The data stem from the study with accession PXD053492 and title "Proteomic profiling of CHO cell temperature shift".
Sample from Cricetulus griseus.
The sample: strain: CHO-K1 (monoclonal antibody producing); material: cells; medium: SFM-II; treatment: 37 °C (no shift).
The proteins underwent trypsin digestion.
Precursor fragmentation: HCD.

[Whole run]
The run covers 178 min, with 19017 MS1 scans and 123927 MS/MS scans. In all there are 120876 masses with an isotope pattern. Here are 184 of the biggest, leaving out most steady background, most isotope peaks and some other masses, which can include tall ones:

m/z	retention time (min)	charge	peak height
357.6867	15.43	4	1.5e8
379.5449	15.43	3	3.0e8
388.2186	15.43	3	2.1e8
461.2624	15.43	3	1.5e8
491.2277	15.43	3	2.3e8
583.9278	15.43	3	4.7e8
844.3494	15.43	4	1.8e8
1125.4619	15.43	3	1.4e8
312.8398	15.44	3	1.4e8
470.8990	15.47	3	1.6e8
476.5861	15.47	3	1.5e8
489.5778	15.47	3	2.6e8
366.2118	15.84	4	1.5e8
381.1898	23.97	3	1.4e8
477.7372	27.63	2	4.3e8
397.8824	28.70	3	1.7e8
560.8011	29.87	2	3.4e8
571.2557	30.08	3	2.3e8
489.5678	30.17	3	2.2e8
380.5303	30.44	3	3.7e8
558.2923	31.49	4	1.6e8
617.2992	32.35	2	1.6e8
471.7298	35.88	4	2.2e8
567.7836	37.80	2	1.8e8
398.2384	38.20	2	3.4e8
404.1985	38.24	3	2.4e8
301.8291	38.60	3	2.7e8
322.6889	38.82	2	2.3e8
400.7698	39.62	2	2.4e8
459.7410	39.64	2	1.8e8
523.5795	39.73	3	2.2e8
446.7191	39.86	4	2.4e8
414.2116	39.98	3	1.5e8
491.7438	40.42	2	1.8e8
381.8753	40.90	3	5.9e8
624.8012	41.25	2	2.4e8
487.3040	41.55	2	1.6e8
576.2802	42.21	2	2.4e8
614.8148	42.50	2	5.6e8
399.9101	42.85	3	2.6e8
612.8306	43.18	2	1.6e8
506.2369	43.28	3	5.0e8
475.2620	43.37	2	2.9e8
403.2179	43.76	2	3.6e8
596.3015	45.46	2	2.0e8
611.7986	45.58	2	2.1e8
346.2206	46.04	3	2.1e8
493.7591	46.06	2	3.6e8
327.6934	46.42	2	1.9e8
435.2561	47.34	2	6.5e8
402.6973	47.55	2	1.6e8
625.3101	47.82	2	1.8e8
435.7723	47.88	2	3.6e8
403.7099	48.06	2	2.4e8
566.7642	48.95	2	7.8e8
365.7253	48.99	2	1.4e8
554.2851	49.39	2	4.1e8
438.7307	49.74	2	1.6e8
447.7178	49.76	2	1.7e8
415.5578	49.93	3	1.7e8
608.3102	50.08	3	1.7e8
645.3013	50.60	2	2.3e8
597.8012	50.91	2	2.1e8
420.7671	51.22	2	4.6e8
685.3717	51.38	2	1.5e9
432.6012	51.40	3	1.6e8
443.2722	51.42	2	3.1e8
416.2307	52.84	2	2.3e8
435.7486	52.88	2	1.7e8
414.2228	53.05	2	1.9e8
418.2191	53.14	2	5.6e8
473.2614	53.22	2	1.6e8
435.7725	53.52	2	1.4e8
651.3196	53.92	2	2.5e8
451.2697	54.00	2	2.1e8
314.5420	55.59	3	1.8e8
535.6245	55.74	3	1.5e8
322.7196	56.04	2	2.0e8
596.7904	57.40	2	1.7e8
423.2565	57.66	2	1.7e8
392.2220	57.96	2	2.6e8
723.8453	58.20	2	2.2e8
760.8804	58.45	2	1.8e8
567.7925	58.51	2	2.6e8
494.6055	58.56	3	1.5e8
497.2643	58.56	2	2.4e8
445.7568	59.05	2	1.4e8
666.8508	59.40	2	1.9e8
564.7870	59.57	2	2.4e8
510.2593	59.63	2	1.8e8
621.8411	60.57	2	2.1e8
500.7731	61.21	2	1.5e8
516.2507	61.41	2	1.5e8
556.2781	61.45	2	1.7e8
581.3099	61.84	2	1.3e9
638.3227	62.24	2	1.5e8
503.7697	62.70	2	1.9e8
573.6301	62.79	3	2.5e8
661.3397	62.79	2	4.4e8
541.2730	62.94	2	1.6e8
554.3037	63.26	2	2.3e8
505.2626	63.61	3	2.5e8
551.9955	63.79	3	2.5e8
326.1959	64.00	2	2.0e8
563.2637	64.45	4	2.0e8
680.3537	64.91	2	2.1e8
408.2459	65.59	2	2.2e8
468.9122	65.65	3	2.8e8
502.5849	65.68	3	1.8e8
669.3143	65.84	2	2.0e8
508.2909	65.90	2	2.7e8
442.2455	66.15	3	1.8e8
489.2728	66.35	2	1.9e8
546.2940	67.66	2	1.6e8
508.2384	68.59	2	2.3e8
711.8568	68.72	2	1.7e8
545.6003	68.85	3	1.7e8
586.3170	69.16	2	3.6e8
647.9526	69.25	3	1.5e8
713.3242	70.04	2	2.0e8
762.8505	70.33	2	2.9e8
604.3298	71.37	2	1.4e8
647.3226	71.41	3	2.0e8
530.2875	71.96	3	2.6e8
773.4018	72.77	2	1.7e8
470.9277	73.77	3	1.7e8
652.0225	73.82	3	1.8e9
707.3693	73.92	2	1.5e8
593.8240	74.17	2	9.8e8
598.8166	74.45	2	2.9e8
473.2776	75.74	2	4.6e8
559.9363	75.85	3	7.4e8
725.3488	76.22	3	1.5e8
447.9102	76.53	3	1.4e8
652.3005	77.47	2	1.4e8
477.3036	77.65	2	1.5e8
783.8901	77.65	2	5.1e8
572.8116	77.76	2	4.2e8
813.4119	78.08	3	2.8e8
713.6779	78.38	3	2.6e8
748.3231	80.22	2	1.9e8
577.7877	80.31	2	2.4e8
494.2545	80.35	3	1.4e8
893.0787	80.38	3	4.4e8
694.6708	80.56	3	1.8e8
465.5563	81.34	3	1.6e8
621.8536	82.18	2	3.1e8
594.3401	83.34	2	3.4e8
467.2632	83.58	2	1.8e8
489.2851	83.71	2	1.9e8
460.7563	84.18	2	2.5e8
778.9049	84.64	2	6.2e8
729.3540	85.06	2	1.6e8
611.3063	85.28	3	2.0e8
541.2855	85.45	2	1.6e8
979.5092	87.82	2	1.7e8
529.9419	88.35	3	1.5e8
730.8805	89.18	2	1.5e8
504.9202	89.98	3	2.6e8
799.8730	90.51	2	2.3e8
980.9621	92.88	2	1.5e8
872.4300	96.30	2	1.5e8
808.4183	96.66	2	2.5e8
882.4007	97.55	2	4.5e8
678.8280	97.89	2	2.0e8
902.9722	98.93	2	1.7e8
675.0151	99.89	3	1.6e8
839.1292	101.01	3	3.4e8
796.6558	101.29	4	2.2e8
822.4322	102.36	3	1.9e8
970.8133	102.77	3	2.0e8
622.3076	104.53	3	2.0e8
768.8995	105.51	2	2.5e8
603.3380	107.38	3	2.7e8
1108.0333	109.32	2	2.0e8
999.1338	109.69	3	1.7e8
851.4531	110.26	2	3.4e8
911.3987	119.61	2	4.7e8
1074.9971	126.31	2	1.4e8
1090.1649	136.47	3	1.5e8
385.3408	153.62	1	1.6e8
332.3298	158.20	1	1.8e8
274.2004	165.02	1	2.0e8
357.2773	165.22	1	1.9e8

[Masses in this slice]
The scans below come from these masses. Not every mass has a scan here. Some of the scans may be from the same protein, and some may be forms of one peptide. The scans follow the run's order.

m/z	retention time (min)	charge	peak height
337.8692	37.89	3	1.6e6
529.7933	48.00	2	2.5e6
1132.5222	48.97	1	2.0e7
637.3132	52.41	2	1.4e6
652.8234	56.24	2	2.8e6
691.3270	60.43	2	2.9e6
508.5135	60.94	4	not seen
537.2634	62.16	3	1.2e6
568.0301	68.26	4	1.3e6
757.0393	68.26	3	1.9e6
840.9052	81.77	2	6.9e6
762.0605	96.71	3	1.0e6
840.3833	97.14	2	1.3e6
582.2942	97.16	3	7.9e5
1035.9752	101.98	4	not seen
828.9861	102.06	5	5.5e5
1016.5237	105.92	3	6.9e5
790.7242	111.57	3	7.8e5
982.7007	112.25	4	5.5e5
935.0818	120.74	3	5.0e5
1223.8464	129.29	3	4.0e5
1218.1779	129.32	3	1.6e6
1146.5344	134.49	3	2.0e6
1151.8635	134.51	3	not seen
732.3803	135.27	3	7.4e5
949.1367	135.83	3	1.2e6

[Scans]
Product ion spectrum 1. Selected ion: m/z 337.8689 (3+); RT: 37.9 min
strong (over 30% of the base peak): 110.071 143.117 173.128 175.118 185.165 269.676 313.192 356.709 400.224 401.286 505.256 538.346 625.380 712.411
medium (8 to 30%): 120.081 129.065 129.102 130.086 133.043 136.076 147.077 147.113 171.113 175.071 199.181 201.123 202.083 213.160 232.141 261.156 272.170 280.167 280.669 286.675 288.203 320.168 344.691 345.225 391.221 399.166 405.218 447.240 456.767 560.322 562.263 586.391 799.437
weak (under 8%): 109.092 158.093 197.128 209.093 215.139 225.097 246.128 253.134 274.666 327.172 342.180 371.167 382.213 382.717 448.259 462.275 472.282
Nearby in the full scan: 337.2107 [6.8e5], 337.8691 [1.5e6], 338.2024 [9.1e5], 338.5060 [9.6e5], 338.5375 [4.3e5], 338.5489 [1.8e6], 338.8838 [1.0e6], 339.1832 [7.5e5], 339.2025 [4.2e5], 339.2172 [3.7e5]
Interpretation: VLSSSHLLR
Match confidence: 99%
Protein: Protein misato homolog 1 (Msto1, A0A9J7F651)
Peak annotations:
* 400.224 = y7++
* 185.165 = a2
* 269.676 = y4++
* 175.118 = y1
* 625.380 = y5
* 401.286 = y3
* 356.709 = y6++
* 110.071 = imm. H
* 313.192 = y5++
* 712.411 = y6
* 173.128 = int. LS-CO
* 538.346 = y4
* 799.437 = y7
* 456.767 = y8++
* 288.203 = y2
* 175.071 = int. SS
* 147.077 = int. SS-CO
* 391.221 = y7-H2O++
* 201.123 = int. LS
* 213.160 = b2
* 158.093 = y1-NH3
* 225.097 = int. SH

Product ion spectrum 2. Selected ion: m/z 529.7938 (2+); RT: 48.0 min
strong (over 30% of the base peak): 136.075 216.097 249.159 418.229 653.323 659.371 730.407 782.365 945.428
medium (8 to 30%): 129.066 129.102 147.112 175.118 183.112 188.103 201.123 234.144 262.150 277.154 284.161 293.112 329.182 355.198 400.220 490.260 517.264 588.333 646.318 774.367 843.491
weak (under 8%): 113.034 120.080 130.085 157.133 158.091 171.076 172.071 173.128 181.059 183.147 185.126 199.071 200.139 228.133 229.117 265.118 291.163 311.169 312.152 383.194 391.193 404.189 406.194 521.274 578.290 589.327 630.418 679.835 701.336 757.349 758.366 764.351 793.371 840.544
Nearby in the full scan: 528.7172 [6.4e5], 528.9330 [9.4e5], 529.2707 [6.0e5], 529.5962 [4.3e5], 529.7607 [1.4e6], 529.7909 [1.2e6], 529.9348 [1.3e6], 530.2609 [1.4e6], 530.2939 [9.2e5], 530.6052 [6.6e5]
Interpretation: TNLAAGIPSSK
Match confidence: 99%
Protein: Transmembrane protein 230 isoform X1 (Tmem230, A0A9J7JS07)
Peak annotations:
* 216.097 = b2
* 418.229 = y4
* 730.407 = y8
* 659.371 = y7
* 329.182 = b3
* 129.102 = y1-H2O
* 588.333 = y6
* 843.491 = y9
* 355.198 = int. GIPS
* 147.112 = y1
* 400.220 = b4
* 129.066 = int. AG
* 234.144 = y2
* 188.103 = a2
* 199.071 = b2-NH3
* 157.133 = int. LA-CO
* 383.194 = b4-NH3
* 200.139 = int. NL-CO
* 130.085 = y1-NH3
* 185.126 = int. LA
* 228.133 = int. NL
* 312.152 = b3-NH3
* 311.169 = b3-H2O
Probably mixed in: IYEYVESR, charge 2, m/z 529.76; its peaks: y1 175.118, y2 262.150, b2 277.154, y3 391.193, b3 406.194, y4 490.260, y5 653.323, y6 782.365, y7 945.428

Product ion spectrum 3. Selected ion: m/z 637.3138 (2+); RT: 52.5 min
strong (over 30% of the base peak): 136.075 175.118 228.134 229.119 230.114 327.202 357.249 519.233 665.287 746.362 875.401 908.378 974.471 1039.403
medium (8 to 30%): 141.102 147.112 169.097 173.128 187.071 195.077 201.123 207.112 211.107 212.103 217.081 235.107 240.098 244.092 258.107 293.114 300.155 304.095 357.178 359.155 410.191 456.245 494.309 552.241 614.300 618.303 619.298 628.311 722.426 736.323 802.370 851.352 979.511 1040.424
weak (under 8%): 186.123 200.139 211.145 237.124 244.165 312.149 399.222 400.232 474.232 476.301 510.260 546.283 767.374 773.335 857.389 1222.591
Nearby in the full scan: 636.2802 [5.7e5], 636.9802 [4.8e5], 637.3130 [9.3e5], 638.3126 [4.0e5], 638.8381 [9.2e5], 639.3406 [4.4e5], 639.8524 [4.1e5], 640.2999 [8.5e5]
Interpretation: EGIVEQVPC(cam)SR
Match confidence: 99%
Protein: Rab proteins geranylgeranyltransferase component A (A0A8C2LLH5)
Peak annotations:
* 519.233 = y4
* 875.401 = y7
* 974.471 = y8
* 175.118 = y1
* 746.362 = y6
* 300.155 = b3
* 618.303 = y5
* 187.071 = b2
* 456.245 = int. VEQV
* 357.178 = int. VEQ
* 628.311 = precursor-H2O++
* 510.260 = b5-H2O
* 857.389 = y7-H2O
* 399.222 = b4
Probably mixed in: YAMGDAPDYDR, charge 2, m/z 637.26; its peaks: b2 235.107, y5 665.287, y6 736.323, y7 851.352, y8 908.378

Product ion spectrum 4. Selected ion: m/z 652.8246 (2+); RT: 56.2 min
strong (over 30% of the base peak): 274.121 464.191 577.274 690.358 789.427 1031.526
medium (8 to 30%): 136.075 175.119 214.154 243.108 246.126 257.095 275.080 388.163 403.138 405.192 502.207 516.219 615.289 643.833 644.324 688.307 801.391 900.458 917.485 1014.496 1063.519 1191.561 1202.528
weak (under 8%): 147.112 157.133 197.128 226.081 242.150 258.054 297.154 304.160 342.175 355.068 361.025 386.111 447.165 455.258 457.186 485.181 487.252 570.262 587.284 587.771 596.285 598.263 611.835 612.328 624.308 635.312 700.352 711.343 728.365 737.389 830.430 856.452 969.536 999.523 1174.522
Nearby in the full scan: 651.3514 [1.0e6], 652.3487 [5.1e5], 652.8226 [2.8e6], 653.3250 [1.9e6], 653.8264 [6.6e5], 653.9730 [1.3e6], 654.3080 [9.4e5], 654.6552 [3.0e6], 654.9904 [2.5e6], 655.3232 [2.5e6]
Interpretation: IC(cam)NQVLIC(cam)ER
Match confidence: 99%
Protein: Succinate--CoA ligase [ADP-forming] subunit beta, mitochondrial (Sucla2, A0A3L7GQL3)
Peak annotations:
* 690.358 = y5
* 1031.526 = y8
* 789.427 = y6
* 274.121 = b2
* 577.274 = y4
* 464.191 = y3
* 917.485 = y7
* 1191.561 = y9
* 175.119 = y1
* 403.138 = int. C(cam)NQ
* 246.126 = a2
* 900.458 = y7-NH3
* 516.219 = b4
* 275.080 = int. C(cam)N
* 1014.496 = y8-NH3
* 502.207 = int. C(cam)NQV
* 615.289 = b5
* 243.108 = int. NQ
* 388.163 = b3
* 1174.522 = y9-NH3
* 587.771 = y9-NH3++
* 596.285 = y9++
* 598.263 = b5-NH3
* 342.175 = int. NQV
* 304.160 = y2
* 455.258 = int. NQVL
* 447.165 = y3-NH3
* 711.343 = b6-NH3

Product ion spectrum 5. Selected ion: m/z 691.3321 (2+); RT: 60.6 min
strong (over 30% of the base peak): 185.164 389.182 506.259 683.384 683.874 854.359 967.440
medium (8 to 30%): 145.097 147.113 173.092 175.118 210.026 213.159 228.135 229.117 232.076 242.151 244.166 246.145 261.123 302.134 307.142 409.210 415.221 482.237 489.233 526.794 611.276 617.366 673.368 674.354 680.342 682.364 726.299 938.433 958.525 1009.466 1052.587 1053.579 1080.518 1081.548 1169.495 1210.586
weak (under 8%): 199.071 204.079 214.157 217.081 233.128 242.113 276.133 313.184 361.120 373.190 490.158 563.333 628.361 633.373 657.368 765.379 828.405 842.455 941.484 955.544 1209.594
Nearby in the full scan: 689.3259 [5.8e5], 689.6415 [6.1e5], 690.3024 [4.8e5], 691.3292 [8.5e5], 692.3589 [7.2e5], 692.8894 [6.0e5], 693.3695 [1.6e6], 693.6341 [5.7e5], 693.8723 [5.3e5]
Interpretation: TAELLQDEYSGR
Match confidence: 99%
Protein: Protein misato homolog 1 (Msto1, A0A9J7F651)
Peak annotations:
* 854.359 = y7
* 967.440 = y8
* 302.134 = b3
* 173.092 = b2
* 145.097 = a2
* 175.118 = y1
* 726.299 = y6
* 1080.518 = y9
* 415.221 = b4
* 611.276 = y5
* 482.237 = y4
* 1209.594 = y10

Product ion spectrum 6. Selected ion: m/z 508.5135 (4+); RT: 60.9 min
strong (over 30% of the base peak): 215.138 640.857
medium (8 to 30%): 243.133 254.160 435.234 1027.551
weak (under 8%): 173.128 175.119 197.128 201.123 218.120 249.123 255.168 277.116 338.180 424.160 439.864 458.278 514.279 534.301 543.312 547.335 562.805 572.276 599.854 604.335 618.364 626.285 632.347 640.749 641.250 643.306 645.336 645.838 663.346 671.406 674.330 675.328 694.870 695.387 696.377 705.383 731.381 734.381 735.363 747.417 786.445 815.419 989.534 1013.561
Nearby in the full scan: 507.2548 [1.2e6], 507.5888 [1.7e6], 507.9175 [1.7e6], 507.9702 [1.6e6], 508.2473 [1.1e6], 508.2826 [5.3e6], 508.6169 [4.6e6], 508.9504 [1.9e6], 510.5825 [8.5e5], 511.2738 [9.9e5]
Interpretation: ADKQEAVFENLDKPGEIK
Match confidence: 90%
Protein: Sulfide:quinone oxidoreductase, mitochondrial (Sqor, A0A8C2MSC4)
Peak annotations:
* 645.838 = y11++ isotope
* 645.336 = y11++
* 643.306 = b6
* 543.312 = y5
* 786.445 = y7
* 1013.561 = y9
* 694.870 = y12++
* 562.805 = y10-H2O++
* 572.276 = b5
* 671.406 = y6
* 626.285 = b6-NH3
Probably mixed in: LEPRPPVAEVPYR, charge 3, m/z 508.28; its peaks: y1 175.119, b2 243.133, y2 338.180, y3 435.234, y4 534.301, y5 663.346, y6 734.381, b9 989.534, y9 1027.551

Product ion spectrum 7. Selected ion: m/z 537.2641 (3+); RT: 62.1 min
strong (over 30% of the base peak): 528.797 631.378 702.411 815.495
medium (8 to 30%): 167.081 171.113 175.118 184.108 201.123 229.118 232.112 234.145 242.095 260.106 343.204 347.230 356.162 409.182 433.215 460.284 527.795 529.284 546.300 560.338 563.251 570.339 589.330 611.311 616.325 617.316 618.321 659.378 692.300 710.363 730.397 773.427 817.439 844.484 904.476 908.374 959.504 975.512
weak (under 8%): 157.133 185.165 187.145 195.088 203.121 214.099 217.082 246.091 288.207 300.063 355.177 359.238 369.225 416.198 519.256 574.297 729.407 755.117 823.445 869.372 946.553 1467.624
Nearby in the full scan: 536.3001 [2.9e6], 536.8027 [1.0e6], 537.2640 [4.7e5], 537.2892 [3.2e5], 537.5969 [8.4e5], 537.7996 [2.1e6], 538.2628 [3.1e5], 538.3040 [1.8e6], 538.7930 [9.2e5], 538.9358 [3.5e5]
Interpretation: GHVDPGETDLETALR
Match confidence: 99%
Protein: Bis(5'-nucleosyl)-tetraphosphatase [asymmetrical] (Nudt2, A0A9J7FJH6)
Peak annotations:
* 702.411 = y6
* 589.330 = y5
* 460.284 = y4
* 409.182 = b4
* 908.374 = b9
* 817.439 = y7
* 692.300 = b7
* 175.118 = y1
* 563.251 = b6
* 343.204 = y6-NH3++
* 195.088 = b2
* 359.238 = y3
* 288.207 = y2
Probably mixed in: QMIAANVLSK, charge 2, m/z 537.80; its peaks: y2 234.145, b2 260.106, y3 347.230, y5 560.338, y6 631.378, y8 815.495

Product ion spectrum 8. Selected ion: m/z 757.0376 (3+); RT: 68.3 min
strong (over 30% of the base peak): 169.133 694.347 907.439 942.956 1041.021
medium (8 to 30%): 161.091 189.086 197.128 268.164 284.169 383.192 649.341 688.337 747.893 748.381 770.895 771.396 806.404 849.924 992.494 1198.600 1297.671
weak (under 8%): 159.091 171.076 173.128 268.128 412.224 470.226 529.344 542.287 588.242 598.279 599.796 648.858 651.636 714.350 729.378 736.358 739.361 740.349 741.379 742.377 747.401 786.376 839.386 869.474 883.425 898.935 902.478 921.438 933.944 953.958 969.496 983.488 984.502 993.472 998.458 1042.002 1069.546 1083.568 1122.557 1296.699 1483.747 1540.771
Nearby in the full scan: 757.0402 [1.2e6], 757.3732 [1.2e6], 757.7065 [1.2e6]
Interpretation: TSPVADSAGWVDVDKDTLQHK
Match confidence: 99%
Protein: Sulfide:quinone oxidoreductase, mitochondrial (Sqor, A0A8C2MSC4)
Peak annotations:
* 942.956 = y17++
* 694.347 = y19+++
* 169.133 = int. PV-CO
* 1041.021 = y19++
* 907.439 = y16++
* 197.128 = int. PV
* 992.494 = y18++
* 849.924 = y15++
* 1198.600 = y10
* 161.091 = a2
* 1297.671 = y11
* 383.192 = int. PVAD
* 771.396 = y13++ isotope
* 268.164 = int. PVA
* 770.895 = y13++
* 189.086 = b2
* 284.169 = y2
* 806.404 = y14++
* 649.341 = y11++
* 984.502 = y8
* 933.944 = y17-H2O++
* 742.377 = y12++
* 268.128 = b3-H2O
* 869.474 = y7
* 993.472 = b19++
* 542.287 = y9++
* 159.091 = imm. W
* 741.379 = y6
* 1083.568 = y9
* 412.224 = y3
* 898.935 = y16-NH3++
* 1540.771 = y13
* 983.488 = y18-H2O++
* 171.076 = b2-H2O
* 1483.747 = y12
* 786.376 = b9
* 599.796 = y10++

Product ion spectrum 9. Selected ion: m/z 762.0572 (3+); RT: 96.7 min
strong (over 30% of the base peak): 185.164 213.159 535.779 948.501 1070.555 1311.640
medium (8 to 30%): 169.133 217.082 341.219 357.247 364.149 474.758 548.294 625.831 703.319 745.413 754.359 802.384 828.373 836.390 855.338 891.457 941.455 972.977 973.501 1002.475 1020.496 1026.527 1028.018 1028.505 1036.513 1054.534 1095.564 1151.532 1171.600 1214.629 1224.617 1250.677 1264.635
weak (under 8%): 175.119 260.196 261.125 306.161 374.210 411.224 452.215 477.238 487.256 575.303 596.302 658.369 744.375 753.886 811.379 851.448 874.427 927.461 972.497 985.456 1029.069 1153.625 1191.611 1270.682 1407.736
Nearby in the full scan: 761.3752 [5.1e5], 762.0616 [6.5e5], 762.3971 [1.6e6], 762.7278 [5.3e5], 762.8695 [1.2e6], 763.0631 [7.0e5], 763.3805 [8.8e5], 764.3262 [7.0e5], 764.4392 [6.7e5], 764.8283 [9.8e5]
Interpretation: VIQYEMLHVTPPMSSPDVLK
Match confidence: 99%
Protein: Sulfide:quinone oxidoreductase, mitochondrial (Sqor, A0A8C2MSC4)
Peak annotations:
* 185.164 = a2
* 213.159 = b2
* 1070.555 = y10
* 535.779 = y10++
* 1095.564 = b9-H2O
* 973.501 = y9
* 1171.600 = y11
* 548.294 = b9-H2O++
* 341.219 = b3
* 745.413 = y7
* 1028.018 = y18-NH3++
* 1214.629 = b10
* 1036.513 = y18++
* 1270.682 = y12
* 972.497 = y17++
* 487.256 = y9++
* 260.196 = y2
* 1407.736 = y13
* 658.369 = y6
Probably mixed in: LVSEFPYIEAEVK, charge 2, m/z 762.40; its peaks: y5 575.303, y7 851.448, y8 948.501, y10 1224.617, y11 1311.640

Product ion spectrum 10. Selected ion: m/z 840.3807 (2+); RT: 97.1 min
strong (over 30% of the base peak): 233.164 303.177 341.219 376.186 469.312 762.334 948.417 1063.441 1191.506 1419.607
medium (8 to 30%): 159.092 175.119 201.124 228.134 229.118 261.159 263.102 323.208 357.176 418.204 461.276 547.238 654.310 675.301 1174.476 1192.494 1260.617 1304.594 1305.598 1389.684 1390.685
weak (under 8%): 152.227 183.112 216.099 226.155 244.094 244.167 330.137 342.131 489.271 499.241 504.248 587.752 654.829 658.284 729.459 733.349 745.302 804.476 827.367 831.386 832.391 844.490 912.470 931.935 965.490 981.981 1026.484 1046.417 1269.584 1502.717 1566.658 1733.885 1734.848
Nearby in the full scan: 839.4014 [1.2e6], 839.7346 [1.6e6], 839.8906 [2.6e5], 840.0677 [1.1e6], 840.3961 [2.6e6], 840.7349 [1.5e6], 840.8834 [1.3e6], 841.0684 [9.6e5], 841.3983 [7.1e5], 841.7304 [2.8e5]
Interpretation: IFDLQDWSQEDQR
Match confidence: 99%
Protein: Succinate--CoA ligase [ADP-forming] subunit beta, mitochondrial (Sucla2, A0A3L7GQL3)
Peak annotations:
* 376.186 = b3
* 1063.441 = y8
* 762.334 = y6
* 303.177 = y2
* 1191.506 = y9
* 948.417 = y7
* 1419.607 = y11
* 233.164 = a2
* 229.118 = int. DL
* 175.119 = y1
* 201.124 = int. DL-CO
* 261.159 = b2
* 1305.598 = y10 isotope
* 1304.594 = y10
* 1174.476 = y9-NH3
* 418.204 = y3
* 675.301 = y5
* 357.176 = int. DLQ
* 547.238 = y4
* 159.092 = imm. W
* 263.102 = int. FD
* 461.276 = a4
* 216.099 = int. SQ
* 1566.658 = y12
* 745.302 = y6-NH3
* 504.248 = int. FDLQ
* 489.271 = b4
* 658.284 = y5-NH3
* 1046.417 = y8-NH3
* 831.386 = precursor-H2O++
* 244.094 = int. QD

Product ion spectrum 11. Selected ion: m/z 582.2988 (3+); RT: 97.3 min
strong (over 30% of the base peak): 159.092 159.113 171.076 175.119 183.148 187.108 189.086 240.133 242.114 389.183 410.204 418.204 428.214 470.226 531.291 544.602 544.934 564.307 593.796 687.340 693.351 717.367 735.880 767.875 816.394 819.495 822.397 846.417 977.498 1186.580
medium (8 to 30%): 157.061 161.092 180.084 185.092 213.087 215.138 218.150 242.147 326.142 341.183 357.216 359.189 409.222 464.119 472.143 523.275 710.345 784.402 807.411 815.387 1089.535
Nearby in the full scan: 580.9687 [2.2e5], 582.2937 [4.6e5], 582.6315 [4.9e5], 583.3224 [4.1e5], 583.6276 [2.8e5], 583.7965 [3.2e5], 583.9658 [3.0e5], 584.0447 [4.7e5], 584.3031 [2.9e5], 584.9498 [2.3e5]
Interpretation: STASVIPSGVEWIQDR
Match confidence: 99%
Protein: Sulfide:quinone oxidoreductase, mitochondrial (Sqor, A0A8C2MSC4)
Peak annotations:
* 846.417 = y6
* 717.367 = y5
* 531.291 = y4
* 175.119 = y1
* 418.204 = y3
* 428.214 = b5-H2O
* 1186.580 = y10
* 159.092 = imm. W
* 470.226 = int. PSGVE
* 593.796 = y10++
* 242.114 = b3-H2O
* 189.086 = b2
* 171.076 = b2-H2O
* 159.113 = int. SV-CO
* 187.108 = int. SV
* 161.092 = a2
* 341.183 = int. PSGV
* 1089.535 = y9
* 359.189 = y5++
* 185.092 = int. PS

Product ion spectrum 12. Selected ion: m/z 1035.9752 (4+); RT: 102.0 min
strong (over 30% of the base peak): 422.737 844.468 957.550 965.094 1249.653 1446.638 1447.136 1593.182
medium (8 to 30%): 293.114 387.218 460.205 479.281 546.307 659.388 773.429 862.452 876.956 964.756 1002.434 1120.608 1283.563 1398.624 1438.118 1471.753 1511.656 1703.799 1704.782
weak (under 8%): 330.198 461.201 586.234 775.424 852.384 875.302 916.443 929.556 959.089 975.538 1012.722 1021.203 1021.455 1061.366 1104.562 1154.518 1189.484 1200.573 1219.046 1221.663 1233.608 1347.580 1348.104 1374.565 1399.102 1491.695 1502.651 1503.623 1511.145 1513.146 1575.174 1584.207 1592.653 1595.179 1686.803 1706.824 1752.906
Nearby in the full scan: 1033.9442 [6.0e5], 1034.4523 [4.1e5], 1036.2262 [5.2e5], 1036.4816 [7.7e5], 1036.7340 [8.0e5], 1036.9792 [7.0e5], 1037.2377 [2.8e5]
Interpretation: RFEIINAIYEPTEEEC(cam)EWKPDEEEEISEELKEK
Match confidence: 99%
Protein: Nucleosome assembly protein 1-like 1 (A0A8C2MME2)
Peak annotations:
* 1447.136 = y23++ isotope
* 957.550 = b8
* 844.468 = b7
* 1249.653 = b10
* 1446.638 = y23++
* 422.737 = b7++
* 965.094 = y23+++ isotope
* 773.429 = b6
* 1511.656 = y24++ isotope
* 1120.608 = b9
* 1703.799 = y14
* 862.452 = y7
* 546.307 = b4
* 964.756 = y23+++
* 1438.118 = y23-NH3++
* 659.388 = b5
* 293.114 = int. YE
* 387.218 = b6++
* 479.281 = b8++
* 929.556 = a8
* 1502.651 = y24-NH3++
* 852.384 = y14++
* 1511.145 = y24++
* 775.424 = y6
* 1575.174 = b25-NH3++
* 586.234 = int. PTEEE
* 916.443 = y15++
* 1347.580 = y21++
* 1104.562 = y9
* 975.538 = y8
* 330.198 = b5++
* 1491.695 = y12
* 1233.608 = y10
* 1221.663 = a10

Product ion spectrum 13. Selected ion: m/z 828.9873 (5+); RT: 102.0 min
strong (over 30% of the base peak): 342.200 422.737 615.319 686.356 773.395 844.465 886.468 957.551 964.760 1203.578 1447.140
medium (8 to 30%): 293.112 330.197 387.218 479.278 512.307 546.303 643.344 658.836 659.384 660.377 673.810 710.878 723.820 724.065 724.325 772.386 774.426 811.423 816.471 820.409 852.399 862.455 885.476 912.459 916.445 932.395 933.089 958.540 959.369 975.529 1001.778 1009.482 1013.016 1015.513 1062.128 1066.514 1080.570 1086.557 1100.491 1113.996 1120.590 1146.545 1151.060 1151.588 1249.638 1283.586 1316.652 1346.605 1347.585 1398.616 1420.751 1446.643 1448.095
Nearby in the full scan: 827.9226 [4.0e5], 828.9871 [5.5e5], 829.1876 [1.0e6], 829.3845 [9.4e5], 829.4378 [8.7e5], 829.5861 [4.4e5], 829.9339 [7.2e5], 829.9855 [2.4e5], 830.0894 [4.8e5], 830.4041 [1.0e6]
The same neutral mass as scan 12, in a different charge state and at about the same time. Recurring here: that scan's b10, y7, y8, y14++, y15++, y21++, y23++ and y23+++.
Interpretation: RFEIINAIYEPTEEEC(cam)EWKPDEEEEISEELKEK
Match confidence: 90%
Protein: Nucleosome assembly protein 1-like 1 (A0A8C2MME2)
Peak annotations:
* 964.760 = y23+++
* 844.465 = b7
* 957.551 = b8
* 1447.140 = y23++ isotope
* 422.737 = b7++
* 546.303 = b4
* 1347.585 = y21++
* 1446.643 = y23++
* 1086.557 = y9-H2O
* 852.399 = y14++
* 916.445 = y15++
* 659.384 = b5
* 1062.128 = y25+++
* 862.455 = y7
* 1249.638 = b10
* 816.471 = a7
* 387.218 = b6++
* 932.395 = y22+++
* 975.529 = y8
* 479.278 = b8++
* 1009.482 = y16++
* 330.197 = b5++

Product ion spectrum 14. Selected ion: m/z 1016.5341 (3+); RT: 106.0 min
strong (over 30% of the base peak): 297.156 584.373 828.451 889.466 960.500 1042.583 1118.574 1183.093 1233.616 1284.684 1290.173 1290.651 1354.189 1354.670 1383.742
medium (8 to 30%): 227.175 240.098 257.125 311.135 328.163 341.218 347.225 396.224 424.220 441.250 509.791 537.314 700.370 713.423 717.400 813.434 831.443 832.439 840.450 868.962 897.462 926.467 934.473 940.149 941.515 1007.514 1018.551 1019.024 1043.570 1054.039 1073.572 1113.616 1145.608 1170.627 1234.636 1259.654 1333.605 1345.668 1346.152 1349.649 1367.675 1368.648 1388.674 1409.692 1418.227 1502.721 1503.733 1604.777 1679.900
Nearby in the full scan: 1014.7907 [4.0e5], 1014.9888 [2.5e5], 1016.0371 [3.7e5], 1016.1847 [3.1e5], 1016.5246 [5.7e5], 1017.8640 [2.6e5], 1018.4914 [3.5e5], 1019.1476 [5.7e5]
Interpretation: VLQQLTEEAALDEASGFNIPVEPAPRPR
Match confidence: 90%
Protein: Abscission/NoCut checkpoint regulator (Zfyve19, G3HYR7)
Peak annotations:
* 1233.616 = y23++
* 1290.173 = y24++
* 1183.093 = y22++
* 1118.574 = y21++
* 1354.189 = y25++
* 1345.668 = y25-NH3++
* 509.791 = y9++
* 1054.039 = y20++
* 926.467 = y17++
* 1418.227 = y26++
* 1018.551 = y19++
* 1409.692 = y26-NH3++
* 341.218 = b3
* 868.962 = y16++

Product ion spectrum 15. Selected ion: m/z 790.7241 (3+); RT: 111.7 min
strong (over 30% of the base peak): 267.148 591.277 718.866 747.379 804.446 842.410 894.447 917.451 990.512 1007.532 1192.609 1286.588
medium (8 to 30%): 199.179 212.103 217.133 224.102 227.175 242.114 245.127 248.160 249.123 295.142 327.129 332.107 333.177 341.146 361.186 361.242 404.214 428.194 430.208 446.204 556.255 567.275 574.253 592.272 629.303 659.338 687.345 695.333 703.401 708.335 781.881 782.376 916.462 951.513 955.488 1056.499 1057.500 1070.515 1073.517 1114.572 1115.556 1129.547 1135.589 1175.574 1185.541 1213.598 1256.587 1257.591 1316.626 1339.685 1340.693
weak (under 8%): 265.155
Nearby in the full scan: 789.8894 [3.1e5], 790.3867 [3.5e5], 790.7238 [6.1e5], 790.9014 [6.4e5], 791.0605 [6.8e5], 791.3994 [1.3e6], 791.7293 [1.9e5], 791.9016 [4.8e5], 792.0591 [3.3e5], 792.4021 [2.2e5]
Interpretation: ILEFHFEPNEYFTNEVLTK
Match confidence: 90%
Protein: Nucleosome assembly protein 1-like 1 (A0A8C2MME2)
Peak annotations:
* 804.446 = y7
* 718.866 = y12-H2O++
* 951.513 = y8
* 916.462 = b7
* 199.179 = a2
* 1257.591 = b10 isotope
* 227.175 = b2
* 1256.587 = b10
* 1114.572 = y9
* 248.160 = y2
* 703.401 = y6
* 361.242 = y3

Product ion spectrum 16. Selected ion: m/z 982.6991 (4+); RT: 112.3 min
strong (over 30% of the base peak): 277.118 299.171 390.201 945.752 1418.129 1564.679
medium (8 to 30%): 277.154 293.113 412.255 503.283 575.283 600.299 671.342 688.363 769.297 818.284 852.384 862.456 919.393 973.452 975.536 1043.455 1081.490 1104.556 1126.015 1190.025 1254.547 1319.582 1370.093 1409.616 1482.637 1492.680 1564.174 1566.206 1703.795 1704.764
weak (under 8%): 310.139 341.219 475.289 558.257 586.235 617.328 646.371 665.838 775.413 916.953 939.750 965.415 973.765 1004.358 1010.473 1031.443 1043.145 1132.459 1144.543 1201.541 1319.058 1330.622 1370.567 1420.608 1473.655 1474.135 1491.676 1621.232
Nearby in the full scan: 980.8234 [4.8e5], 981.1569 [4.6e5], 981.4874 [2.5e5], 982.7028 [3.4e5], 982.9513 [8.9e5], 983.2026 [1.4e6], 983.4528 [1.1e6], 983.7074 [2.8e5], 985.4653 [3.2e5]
Against scan 12, the neutral mass is about 213.10 Da lighter. The peaks in common include scan 12's y6, y7, y8, y9, y14 and y14++.
Interpretation: FEIINAIYEPTEEECEWKPDEEEEISEELKEK
Match confidence: 99%
Protein: Nucleosome assembly protein 1-like 1 (A0A8C2MME2)
Peak annotations:
* 277.118 = b2
* 1418.129 = y23++
* 1564.679 = y25++ isotope
* 390.201 = b3
* 945.752 = y23+++
* 299.171 = int. INA
* 1703.795 = y14
* 1564.174 = y25++
* 1704.764 = y28-NH3++
* 852.384 = y14++
* 862.456 = y7
* 688.363 = b6
* 293.113 = int. YE
* 277.154 = int. IY
* 1482.637 = y24++
* 671.342 = b6-NH3
* 1409.616 = y23-NH3++
* 1254.547 = y20++
* 412.255 = int. IINA
* 503.283 = b4
* 1104.556 = y9
* 600.299 = b5-NH3
* 1190.025 = y19++
* 975.536 = y8
* 341.219 = int. IIN
* 1319.058 = y21++
* 1474.135 = y24-NH3++
* 475.289 = a4
* 586.235 = int. PTEEE
* 1473.655 = y24-H2O++
* 617.328 = b5
* 775.413 = y6
* 646.371 = y5

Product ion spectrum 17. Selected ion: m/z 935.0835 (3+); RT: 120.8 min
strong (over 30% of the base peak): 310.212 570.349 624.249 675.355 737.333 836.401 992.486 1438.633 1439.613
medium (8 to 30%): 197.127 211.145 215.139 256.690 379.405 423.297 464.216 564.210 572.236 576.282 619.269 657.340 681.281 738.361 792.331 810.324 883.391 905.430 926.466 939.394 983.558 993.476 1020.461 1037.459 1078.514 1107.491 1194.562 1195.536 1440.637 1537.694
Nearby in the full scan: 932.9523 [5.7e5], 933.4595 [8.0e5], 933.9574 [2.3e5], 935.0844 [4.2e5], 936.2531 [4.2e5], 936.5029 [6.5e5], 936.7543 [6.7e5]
Interpretation: YDATMVEINPMVEDSDGVVLC(cam)MDAK with an M+1 precursor
Match confidence: 90%
Protein: Succinate--CoA ligase [ADP-forming] subunit beta, mitochondrial (Sucla2, A0A3L7GQL3)
Peak annotations:
* 836.401 = y7
* 737.333 = y6
* 624.249 = y5
* 992.486 = y9
* 1438.633 = y13
* 1194.562 = y11
* 883.391 = y16++
* 1037.459 = b9
* 1537.694 = y14
* 464.216 = y4
* 681.281 = b6
* 792.331 = b7-H2O
* 572.236 = int. PMVED
* 564.210 = b5-H2O
* 810.324 = b7

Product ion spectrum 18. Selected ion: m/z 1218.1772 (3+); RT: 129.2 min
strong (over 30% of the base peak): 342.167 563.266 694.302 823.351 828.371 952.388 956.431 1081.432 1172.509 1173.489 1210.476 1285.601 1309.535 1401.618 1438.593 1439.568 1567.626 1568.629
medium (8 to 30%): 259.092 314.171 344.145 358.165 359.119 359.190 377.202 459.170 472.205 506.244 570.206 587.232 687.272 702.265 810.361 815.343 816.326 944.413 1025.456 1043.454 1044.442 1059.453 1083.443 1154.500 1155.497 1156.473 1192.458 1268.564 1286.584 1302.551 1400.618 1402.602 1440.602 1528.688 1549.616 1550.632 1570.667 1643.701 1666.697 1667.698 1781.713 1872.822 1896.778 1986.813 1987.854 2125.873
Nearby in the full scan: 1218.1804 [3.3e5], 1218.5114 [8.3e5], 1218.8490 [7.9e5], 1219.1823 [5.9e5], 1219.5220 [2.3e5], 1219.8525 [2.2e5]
Interpretation: (ac)-ADIDNKEQSELDQDLDDVEEVEEEEMGEETK
Match confidence: 99%
Protein: Nucleosome assembly protein 1-like 1 (A0A8C2MME2)
Peak annotations:
* 1210.476 = y10
* 563.266 = y5
* 1568.629 = y13 isotope
* 1567.626 = y13
* 1309.535 = y11
* 956.431 = b8
* 1081.432 = y9
* 1438.593 = y12
* 694.302 = y6
* 823.351 = y7
* 952.388 = y8
* 1172.509 = b10
* 342.167 = b3
* 1401.618 = b12 isotope
* 1285.601 = b11
* 828.371 = b7
* 1400.618 = b12
* 1896.778 = y16
* 259.092 = int. EE
* 1043.454 = b9
* 377.202 = y3
* 1192.458 = y10-H2O
* 359.190 = y3-H2O
* 1643.701 = b14
* 344.145 = int. DID
* 359.119 = int. DQD
* 314.171 = a3
* 472.205 = int. LDQD
* 1155.497 = b10-NH3
* 1667.698 = y14 isotope
* 1781.713 = y15
* 1154.500 = b10-H2O
* 1550.632 = y13-H2O isotope
* 1268.564 = b11-NH3
* 1528.688 = b13
* 506.244 = y4
* 1549.616 = y13-H2O
* 1986.813 = b17
* 459.170 = int. DLDD
* 1025.456 = b9-H2O
* 810.361 = b7-H2O
* 1666.697 = y14

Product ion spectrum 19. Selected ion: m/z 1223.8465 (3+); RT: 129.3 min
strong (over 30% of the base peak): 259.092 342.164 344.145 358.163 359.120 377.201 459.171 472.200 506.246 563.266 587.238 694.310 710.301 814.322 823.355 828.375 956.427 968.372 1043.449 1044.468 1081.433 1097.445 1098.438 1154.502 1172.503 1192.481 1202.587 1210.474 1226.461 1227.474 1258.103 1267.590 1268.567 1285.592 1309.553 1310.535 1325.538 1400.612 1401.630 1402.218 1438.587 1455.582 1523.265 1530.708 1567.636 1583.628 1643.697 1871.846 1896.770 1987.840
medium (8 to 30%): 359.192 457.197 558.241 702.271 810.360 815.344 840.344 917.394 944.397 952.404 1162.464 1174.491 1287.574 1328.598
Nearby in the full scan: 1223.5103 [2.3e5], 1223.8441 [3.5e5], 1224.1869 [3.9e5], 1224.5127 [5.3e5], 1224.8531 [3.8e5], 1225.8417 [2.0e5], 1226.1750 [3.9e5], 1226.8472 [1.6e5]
Interpretation: no confident match

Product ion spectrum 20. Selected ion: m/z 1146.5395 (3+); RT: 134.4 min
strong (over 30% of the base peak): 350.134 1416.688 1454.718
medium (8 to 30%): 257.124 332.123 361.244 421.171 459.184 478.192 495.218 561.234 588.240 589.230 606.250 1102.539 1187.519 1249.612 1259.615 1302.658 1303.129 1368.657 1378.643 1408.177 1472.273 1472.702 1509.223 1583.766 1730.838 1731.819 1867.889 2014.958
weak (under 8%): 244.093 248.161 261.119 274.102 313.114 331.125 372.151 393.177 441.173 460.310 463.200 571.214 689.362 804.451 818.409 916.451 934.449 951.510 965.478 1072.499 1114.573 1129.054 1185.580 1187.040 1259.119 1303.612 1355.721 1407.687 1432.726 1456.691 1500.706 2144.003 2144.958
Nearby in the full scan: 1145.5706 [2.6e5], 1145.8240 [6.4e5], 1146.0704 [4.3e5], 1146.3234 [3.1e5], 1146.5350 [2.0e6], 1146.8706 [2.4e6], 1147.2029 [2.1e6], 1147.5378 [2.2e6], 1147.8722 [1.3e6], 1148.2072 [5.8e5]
Compared with scan 15, the neutral mass is about 1067.45 Da heavier. The peaks in common include scan 15's y2, y3, y7, y8 and y9.
Interpretation: FSDAGQPMSFILEFHFEPNEYFTNEVLTK
Match confidence: 99%
Protein: Nucleosome assembly protein 1-like 1 (A0A8C2MME2)
Peak annotations:
* 1416.688 = y23++
* 350.134 = b3
* 1454.718 = y12
* 606.250 = b6
* 421.171 = b4
* 332.123 = b3-H2O
* 1509.223 = y25++
* 1408.177 = y23-NH3++
* 1583.766 = y13
* 1730.838 = y14
* 588.240 = b6-H2O
* 1867.889 = y15
* 361.244 = y3
* 478.192 = b5
* 1302.658 = y21++
* 257.124 = int. AGQ
* 589.230 = b6-NH3
* 1259.615 = y20++ isotope
* 2014.958 = y16
* 248.161 = y2
* 393.177 = a4
* 804.451 = y7
* 460.310 = y4
* 274.102 = int. SDA
* 1114.573 = y9
* 1500.706 = y25-NH3++
* 372.151 = int. DAGQ
* 2144.003 = y17
* 1185.580 = y19++
* 1129.054 = y18++
* 1407.687 = y23-H2O++
* 934.449 = y15++
* 331.125 = int. SDAG
* 951.510 = y8
* 463.200 = int. PMSF
* 1072.499 = y17++
* 244.093 = int. NE
* 1259.119 = y20++

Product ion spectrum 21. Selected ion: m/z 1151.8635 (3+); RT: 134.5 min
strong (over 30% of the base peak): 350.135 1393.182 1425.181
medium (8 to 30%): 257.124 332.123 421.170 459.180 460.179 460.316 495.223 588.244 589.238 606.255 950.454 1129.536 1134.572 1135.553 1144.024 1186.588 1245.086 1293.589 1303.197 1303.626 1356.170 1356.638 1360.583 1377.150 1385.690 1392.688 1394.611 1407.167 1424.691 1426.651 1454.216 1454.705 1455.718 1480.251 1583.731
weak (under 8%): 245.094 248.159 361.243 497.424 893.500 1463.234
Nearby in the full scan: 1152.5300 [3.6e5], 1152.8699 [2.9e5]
Relative to scan 20, the neutral mass is about 15.97 Da heavier. Shared peaks include scan 20's b3, b4, b6, y2, y3, y4, y12 and y13. Shifted by that mass, divided by the ion's charge: that scan's y23++ to 1424.691.
Interpretation: FSDAGQPM(ox)SFILEFHFEPNEYFTNEVLTK
Match confidence: 90%
Protein: Nucleosome assembly protein 1-like 1 (A0A8C2MME2)
Peak annotations:
* 350.135 = b3
* 1424.691 = y23++
* 1455.718 = y12 isotope
* 1454.705 = y12
* 606.255 = b6
* 332.123 = b3-H2O
* 1583.731 = y13
* 460.179 = b5-H2O
* 1293.589 = b12-NH3
* 495.223 = int. M(ox)SFI
* 257.124 = int. AGQ
* 588.244 = b6-H2O
* 421.170 = b4
* 460.316 = y4
* 248.159 = y2
* 361.243 = y3

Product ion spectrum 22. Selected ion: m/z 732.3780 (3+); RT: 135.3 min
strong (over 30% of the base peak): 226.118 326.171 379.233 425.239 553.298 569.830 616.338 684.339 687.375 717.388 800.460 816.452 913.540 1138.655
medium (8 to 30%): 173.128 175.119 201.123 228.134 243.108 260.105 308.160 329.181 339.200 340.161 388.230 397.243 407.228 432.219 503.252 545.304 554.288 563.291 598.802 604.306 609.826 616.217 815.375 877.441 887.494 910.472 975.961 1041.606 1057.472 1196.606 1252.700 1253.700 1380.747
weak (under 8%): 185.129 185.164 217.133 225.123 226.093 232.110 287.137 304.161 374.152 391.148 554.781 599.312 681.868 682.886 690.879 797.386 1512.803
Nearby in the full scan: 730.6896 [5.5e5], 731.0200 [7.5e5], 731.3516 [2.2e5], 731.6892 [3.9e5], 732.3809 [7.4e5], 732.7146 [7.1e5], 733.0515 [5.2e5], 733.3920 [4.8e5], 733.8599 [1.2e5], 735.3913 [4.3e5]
Interpretation: (pyro)-QLTVQMMQNPQILAALQER
Match confidence: 99%
Protein: Nucleosome assembly protein 1-like 1 (A0A8C2MME2)
Peak annotations:
* 800.460 = y7
* 687.375 = y6
* 1138.655 = y10
* 616.338 = y5
* 913.540 = y8
* 425.239 = b4
* 326.171 = b3
* 569.830 = y10++
* 553.298 = b5
* 684.339 = b6
* 226.118 = int. PQ
* 407.228 = b4-H2O
* 397.243 = a4
* 545.304 = y4
* 173.128 = int. TV-CO
* 432.219 = y3
* 260.105 = int. QM
* 1253.700 = y11 isotope
* 175.119 = y1
* 877.441 = y15-NH3++
* 1041.606 = y9
* 308.160 = b3-H2O
* 1252.700 = y11
* 329.181 = int. TVQ
* 243.108 = int. QN
* 339.200 = int. PQI
* 228.134 = int. VQ
* 1057.472 = b9
* 815.375 = b7
* 340.161 = int. QNP
* 1380.747 = y12
* 201.123 = int. TV
* 185.129 = int. LA
* 690.879 = y12++
* 681.868 = y12-H2O++
* 225.123 = b2
* 304.161 = y2
* 287.137 = y2-NH3
* 232.110 = int. QM-CO
* 599.312 = y5-NH3
* 391.148 = int. QMM
Probably mixed in: AAELFHQLSQALAVLTDAAAR, charge 3, m/z 732.73; its peaks: y4 388.230, y5 503.252, y6 604.306, y7 717.388, y8 816.452, y9 887.494, b8 910.472, b11 1196.606

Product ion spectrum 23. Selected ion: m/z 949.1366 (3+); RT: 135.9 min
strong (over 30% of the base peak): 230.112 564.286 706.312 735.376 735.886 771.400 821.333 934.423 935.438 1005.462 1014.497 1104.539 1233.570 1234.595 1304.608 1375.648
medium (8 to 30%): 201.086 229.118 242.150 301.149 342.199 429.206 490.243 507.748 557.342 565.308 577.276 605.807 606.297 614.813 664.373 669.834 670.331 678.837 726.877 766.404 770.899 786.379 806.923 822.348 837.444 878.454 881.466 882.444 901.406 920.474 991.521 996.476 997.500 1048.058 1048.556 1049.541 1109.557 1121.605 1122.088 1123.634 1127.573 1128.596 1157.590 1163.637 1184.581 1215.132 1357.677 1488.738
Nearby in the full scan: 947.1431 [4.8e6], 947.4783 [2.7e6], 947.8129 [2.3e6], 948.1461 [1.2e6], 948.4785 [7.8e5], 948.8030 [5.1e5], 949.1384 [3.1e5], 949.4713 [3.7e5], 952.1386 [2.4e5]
Interpretation: TQAQQTQDLLTQLAAEVAIDESWER with an M+1 precursor
Match confidence: 99%
Protein: Abscission/NoCut checkpoint regulator (Zfyve19, G3HYR7)
Peak annotations:
* 1005.462 = y8
* 934.423 = y7
* 1304.608 = y11
* 230.112 = b2
* 1104.539 = y9
* 821.333 = y6
* 1375.648 = y12
* 706.312 = y5
* 1233.570 = y10
* 1014.497 = b9
* 1127.573 = b10
* 577.276 = y4
* 901.406 = b8
* 201.086 = int. AE
* 429.206 = b4
* 1488.738 = y13
* 1109.557 = b10-H2O
* 996.476 = b9-H2O
* 242.150 = int. QL
* 786.379 = b7
* 490.243 = y3
* 301.149 = b3
* 342.199 = int. DLL
* 229.118 = int. DL

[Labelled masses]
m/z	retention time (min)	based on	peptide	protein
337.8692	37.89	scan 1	VLSSSHLLR	Msto1
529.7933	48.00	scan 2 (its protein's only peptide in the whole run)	TNLAAGIPSSK	Tmem230 (rests on one peptide)
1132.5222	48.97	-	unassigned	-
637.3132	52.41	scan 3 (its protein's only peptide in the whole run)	EGIVEQVPC(cam)SR	Rab proteins geranylgeranyltransferase component A (A0A8C2LLH5) (rests on one peptide)
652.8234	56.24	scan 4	IC(cam)NQVLIC(cam)ER	Sucla2
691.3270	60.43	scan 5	TAELLQDEYSGR	Msto1
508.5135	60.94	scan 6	ADKQEAVFENLDKPGEIK	Sqor
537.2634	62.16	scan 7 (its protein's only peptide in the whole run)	GHVDPGETDLETALR	Nudt2 (rests on one peptide)
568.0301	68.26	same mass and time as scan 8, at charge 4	TSPVADSAGWVDVDKDTLQHK	Sqor
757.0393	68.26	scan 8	TSPVADSAGWVDVDKDTLQHK	Sqor
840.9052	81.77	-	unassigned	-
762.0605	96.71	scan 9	VIQYEMLHVTPPMSSPDVLK	Sqor
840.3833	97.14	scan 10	IFDLQDWSQEDQR	Sucla2
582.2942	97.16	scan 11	STASVIPSGVEWIQDR	Sqor
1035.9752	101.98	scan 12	RFEIINAIYEPTEEEC(cam)EWKPDEEEEISEELKEK	Nucleosome assembly protein 1-like 1 (A0A8C2MME2)
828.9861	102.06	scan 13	RFEIINAIYEPTEEEC(cam)EWKPDEEEEISEELKEK	Nucleosome assembly protein 1-like 1 (A0A8C2MME2)
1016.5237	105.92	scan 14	VLQQLTEEAALDEASGFNIPVEPAPRPR	Zfyve19
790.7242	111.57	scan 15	ILEFHFEPNEYFTNEVLTK	Nucleosome assembly protein 1-like 1 (A0A8C2MME2)
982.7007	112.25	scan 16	FEIINAIYEPTEEECEWKPDEEEEISEELKEK	Nucleosome assembly protein 1-like 1 (A0A8C2MME2)
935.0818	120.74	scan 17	YDATMVEINPMVEDSDGVVLC(cam)MDAK with an M+1 precursor	Sucla2
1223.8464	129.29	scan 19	unassigned	-
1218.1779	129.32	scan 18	(ac)-ADIDNKEQSELDQDLDDVEEVEEEEMGEETK	Nucleosome assembly protein 1-like 1 (A0A8C2MME2)
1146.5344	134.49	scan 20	FSDAGQPMSFILEFHFEPNEYFTNEVLTK	Nucleosome assembly protein 1-like 1 (A0A8C2MME2)
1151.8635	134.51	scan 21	FSDAGQPM(ox)SFILEFHFEPNEYFTNEVLTK	Nucleosome assembly protein 1-like 1 (A0A8C2MME2)
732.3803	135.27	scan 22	(pyro)-QLTVQMMQNPQILAALQER	Nucleosome assembly protein 1-like 1 (A0A8C2MME2)
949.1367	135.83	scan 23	TQAQQTQDLLTQLAAEVAIDESWER with an M+1 precursor	Zfyve19

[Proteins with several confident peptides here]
- Scans 1 and 5: 2 peptides of Protein misato homolog 1 (Msto1, A0A9J7F651). These scans cover residues 250-261 and 466-474 of its 575 residues.
- Scans 4, 10 and 17: 3 peptides of Succinate--CoA ligase [ADP-forming] subunit beta, mitochondrial (Sucla2, A0A3L7GQL3). These scans cover residues 151-160, 250-274 and 288-300 of its 463 residues.
- Scans 6, 8, 9 and 11: 4 peptides of Sulfide:quinone oxidoreductase, mitochondrial (Sqor, A0A8C2MSC4). These scans cover residues 103-118 and 269-327 of its 451 residues.
- Scans 12, 13, 15, 16, 18, 20, 21 and 22: 6 peptides of Nucleosome assembly protein 1-like 1 (A0A8C2MME2). These scans cover residues 17-47, 52-70, 132-164 and 218-246 of its 406 residues.
- Scans 14 and 23: 2 peptides of Abscission/NoCut checkpoint regulator (Zfyve19, G3HYR7). These scans cover residues 173-197 and 293-320 of its 397 residues.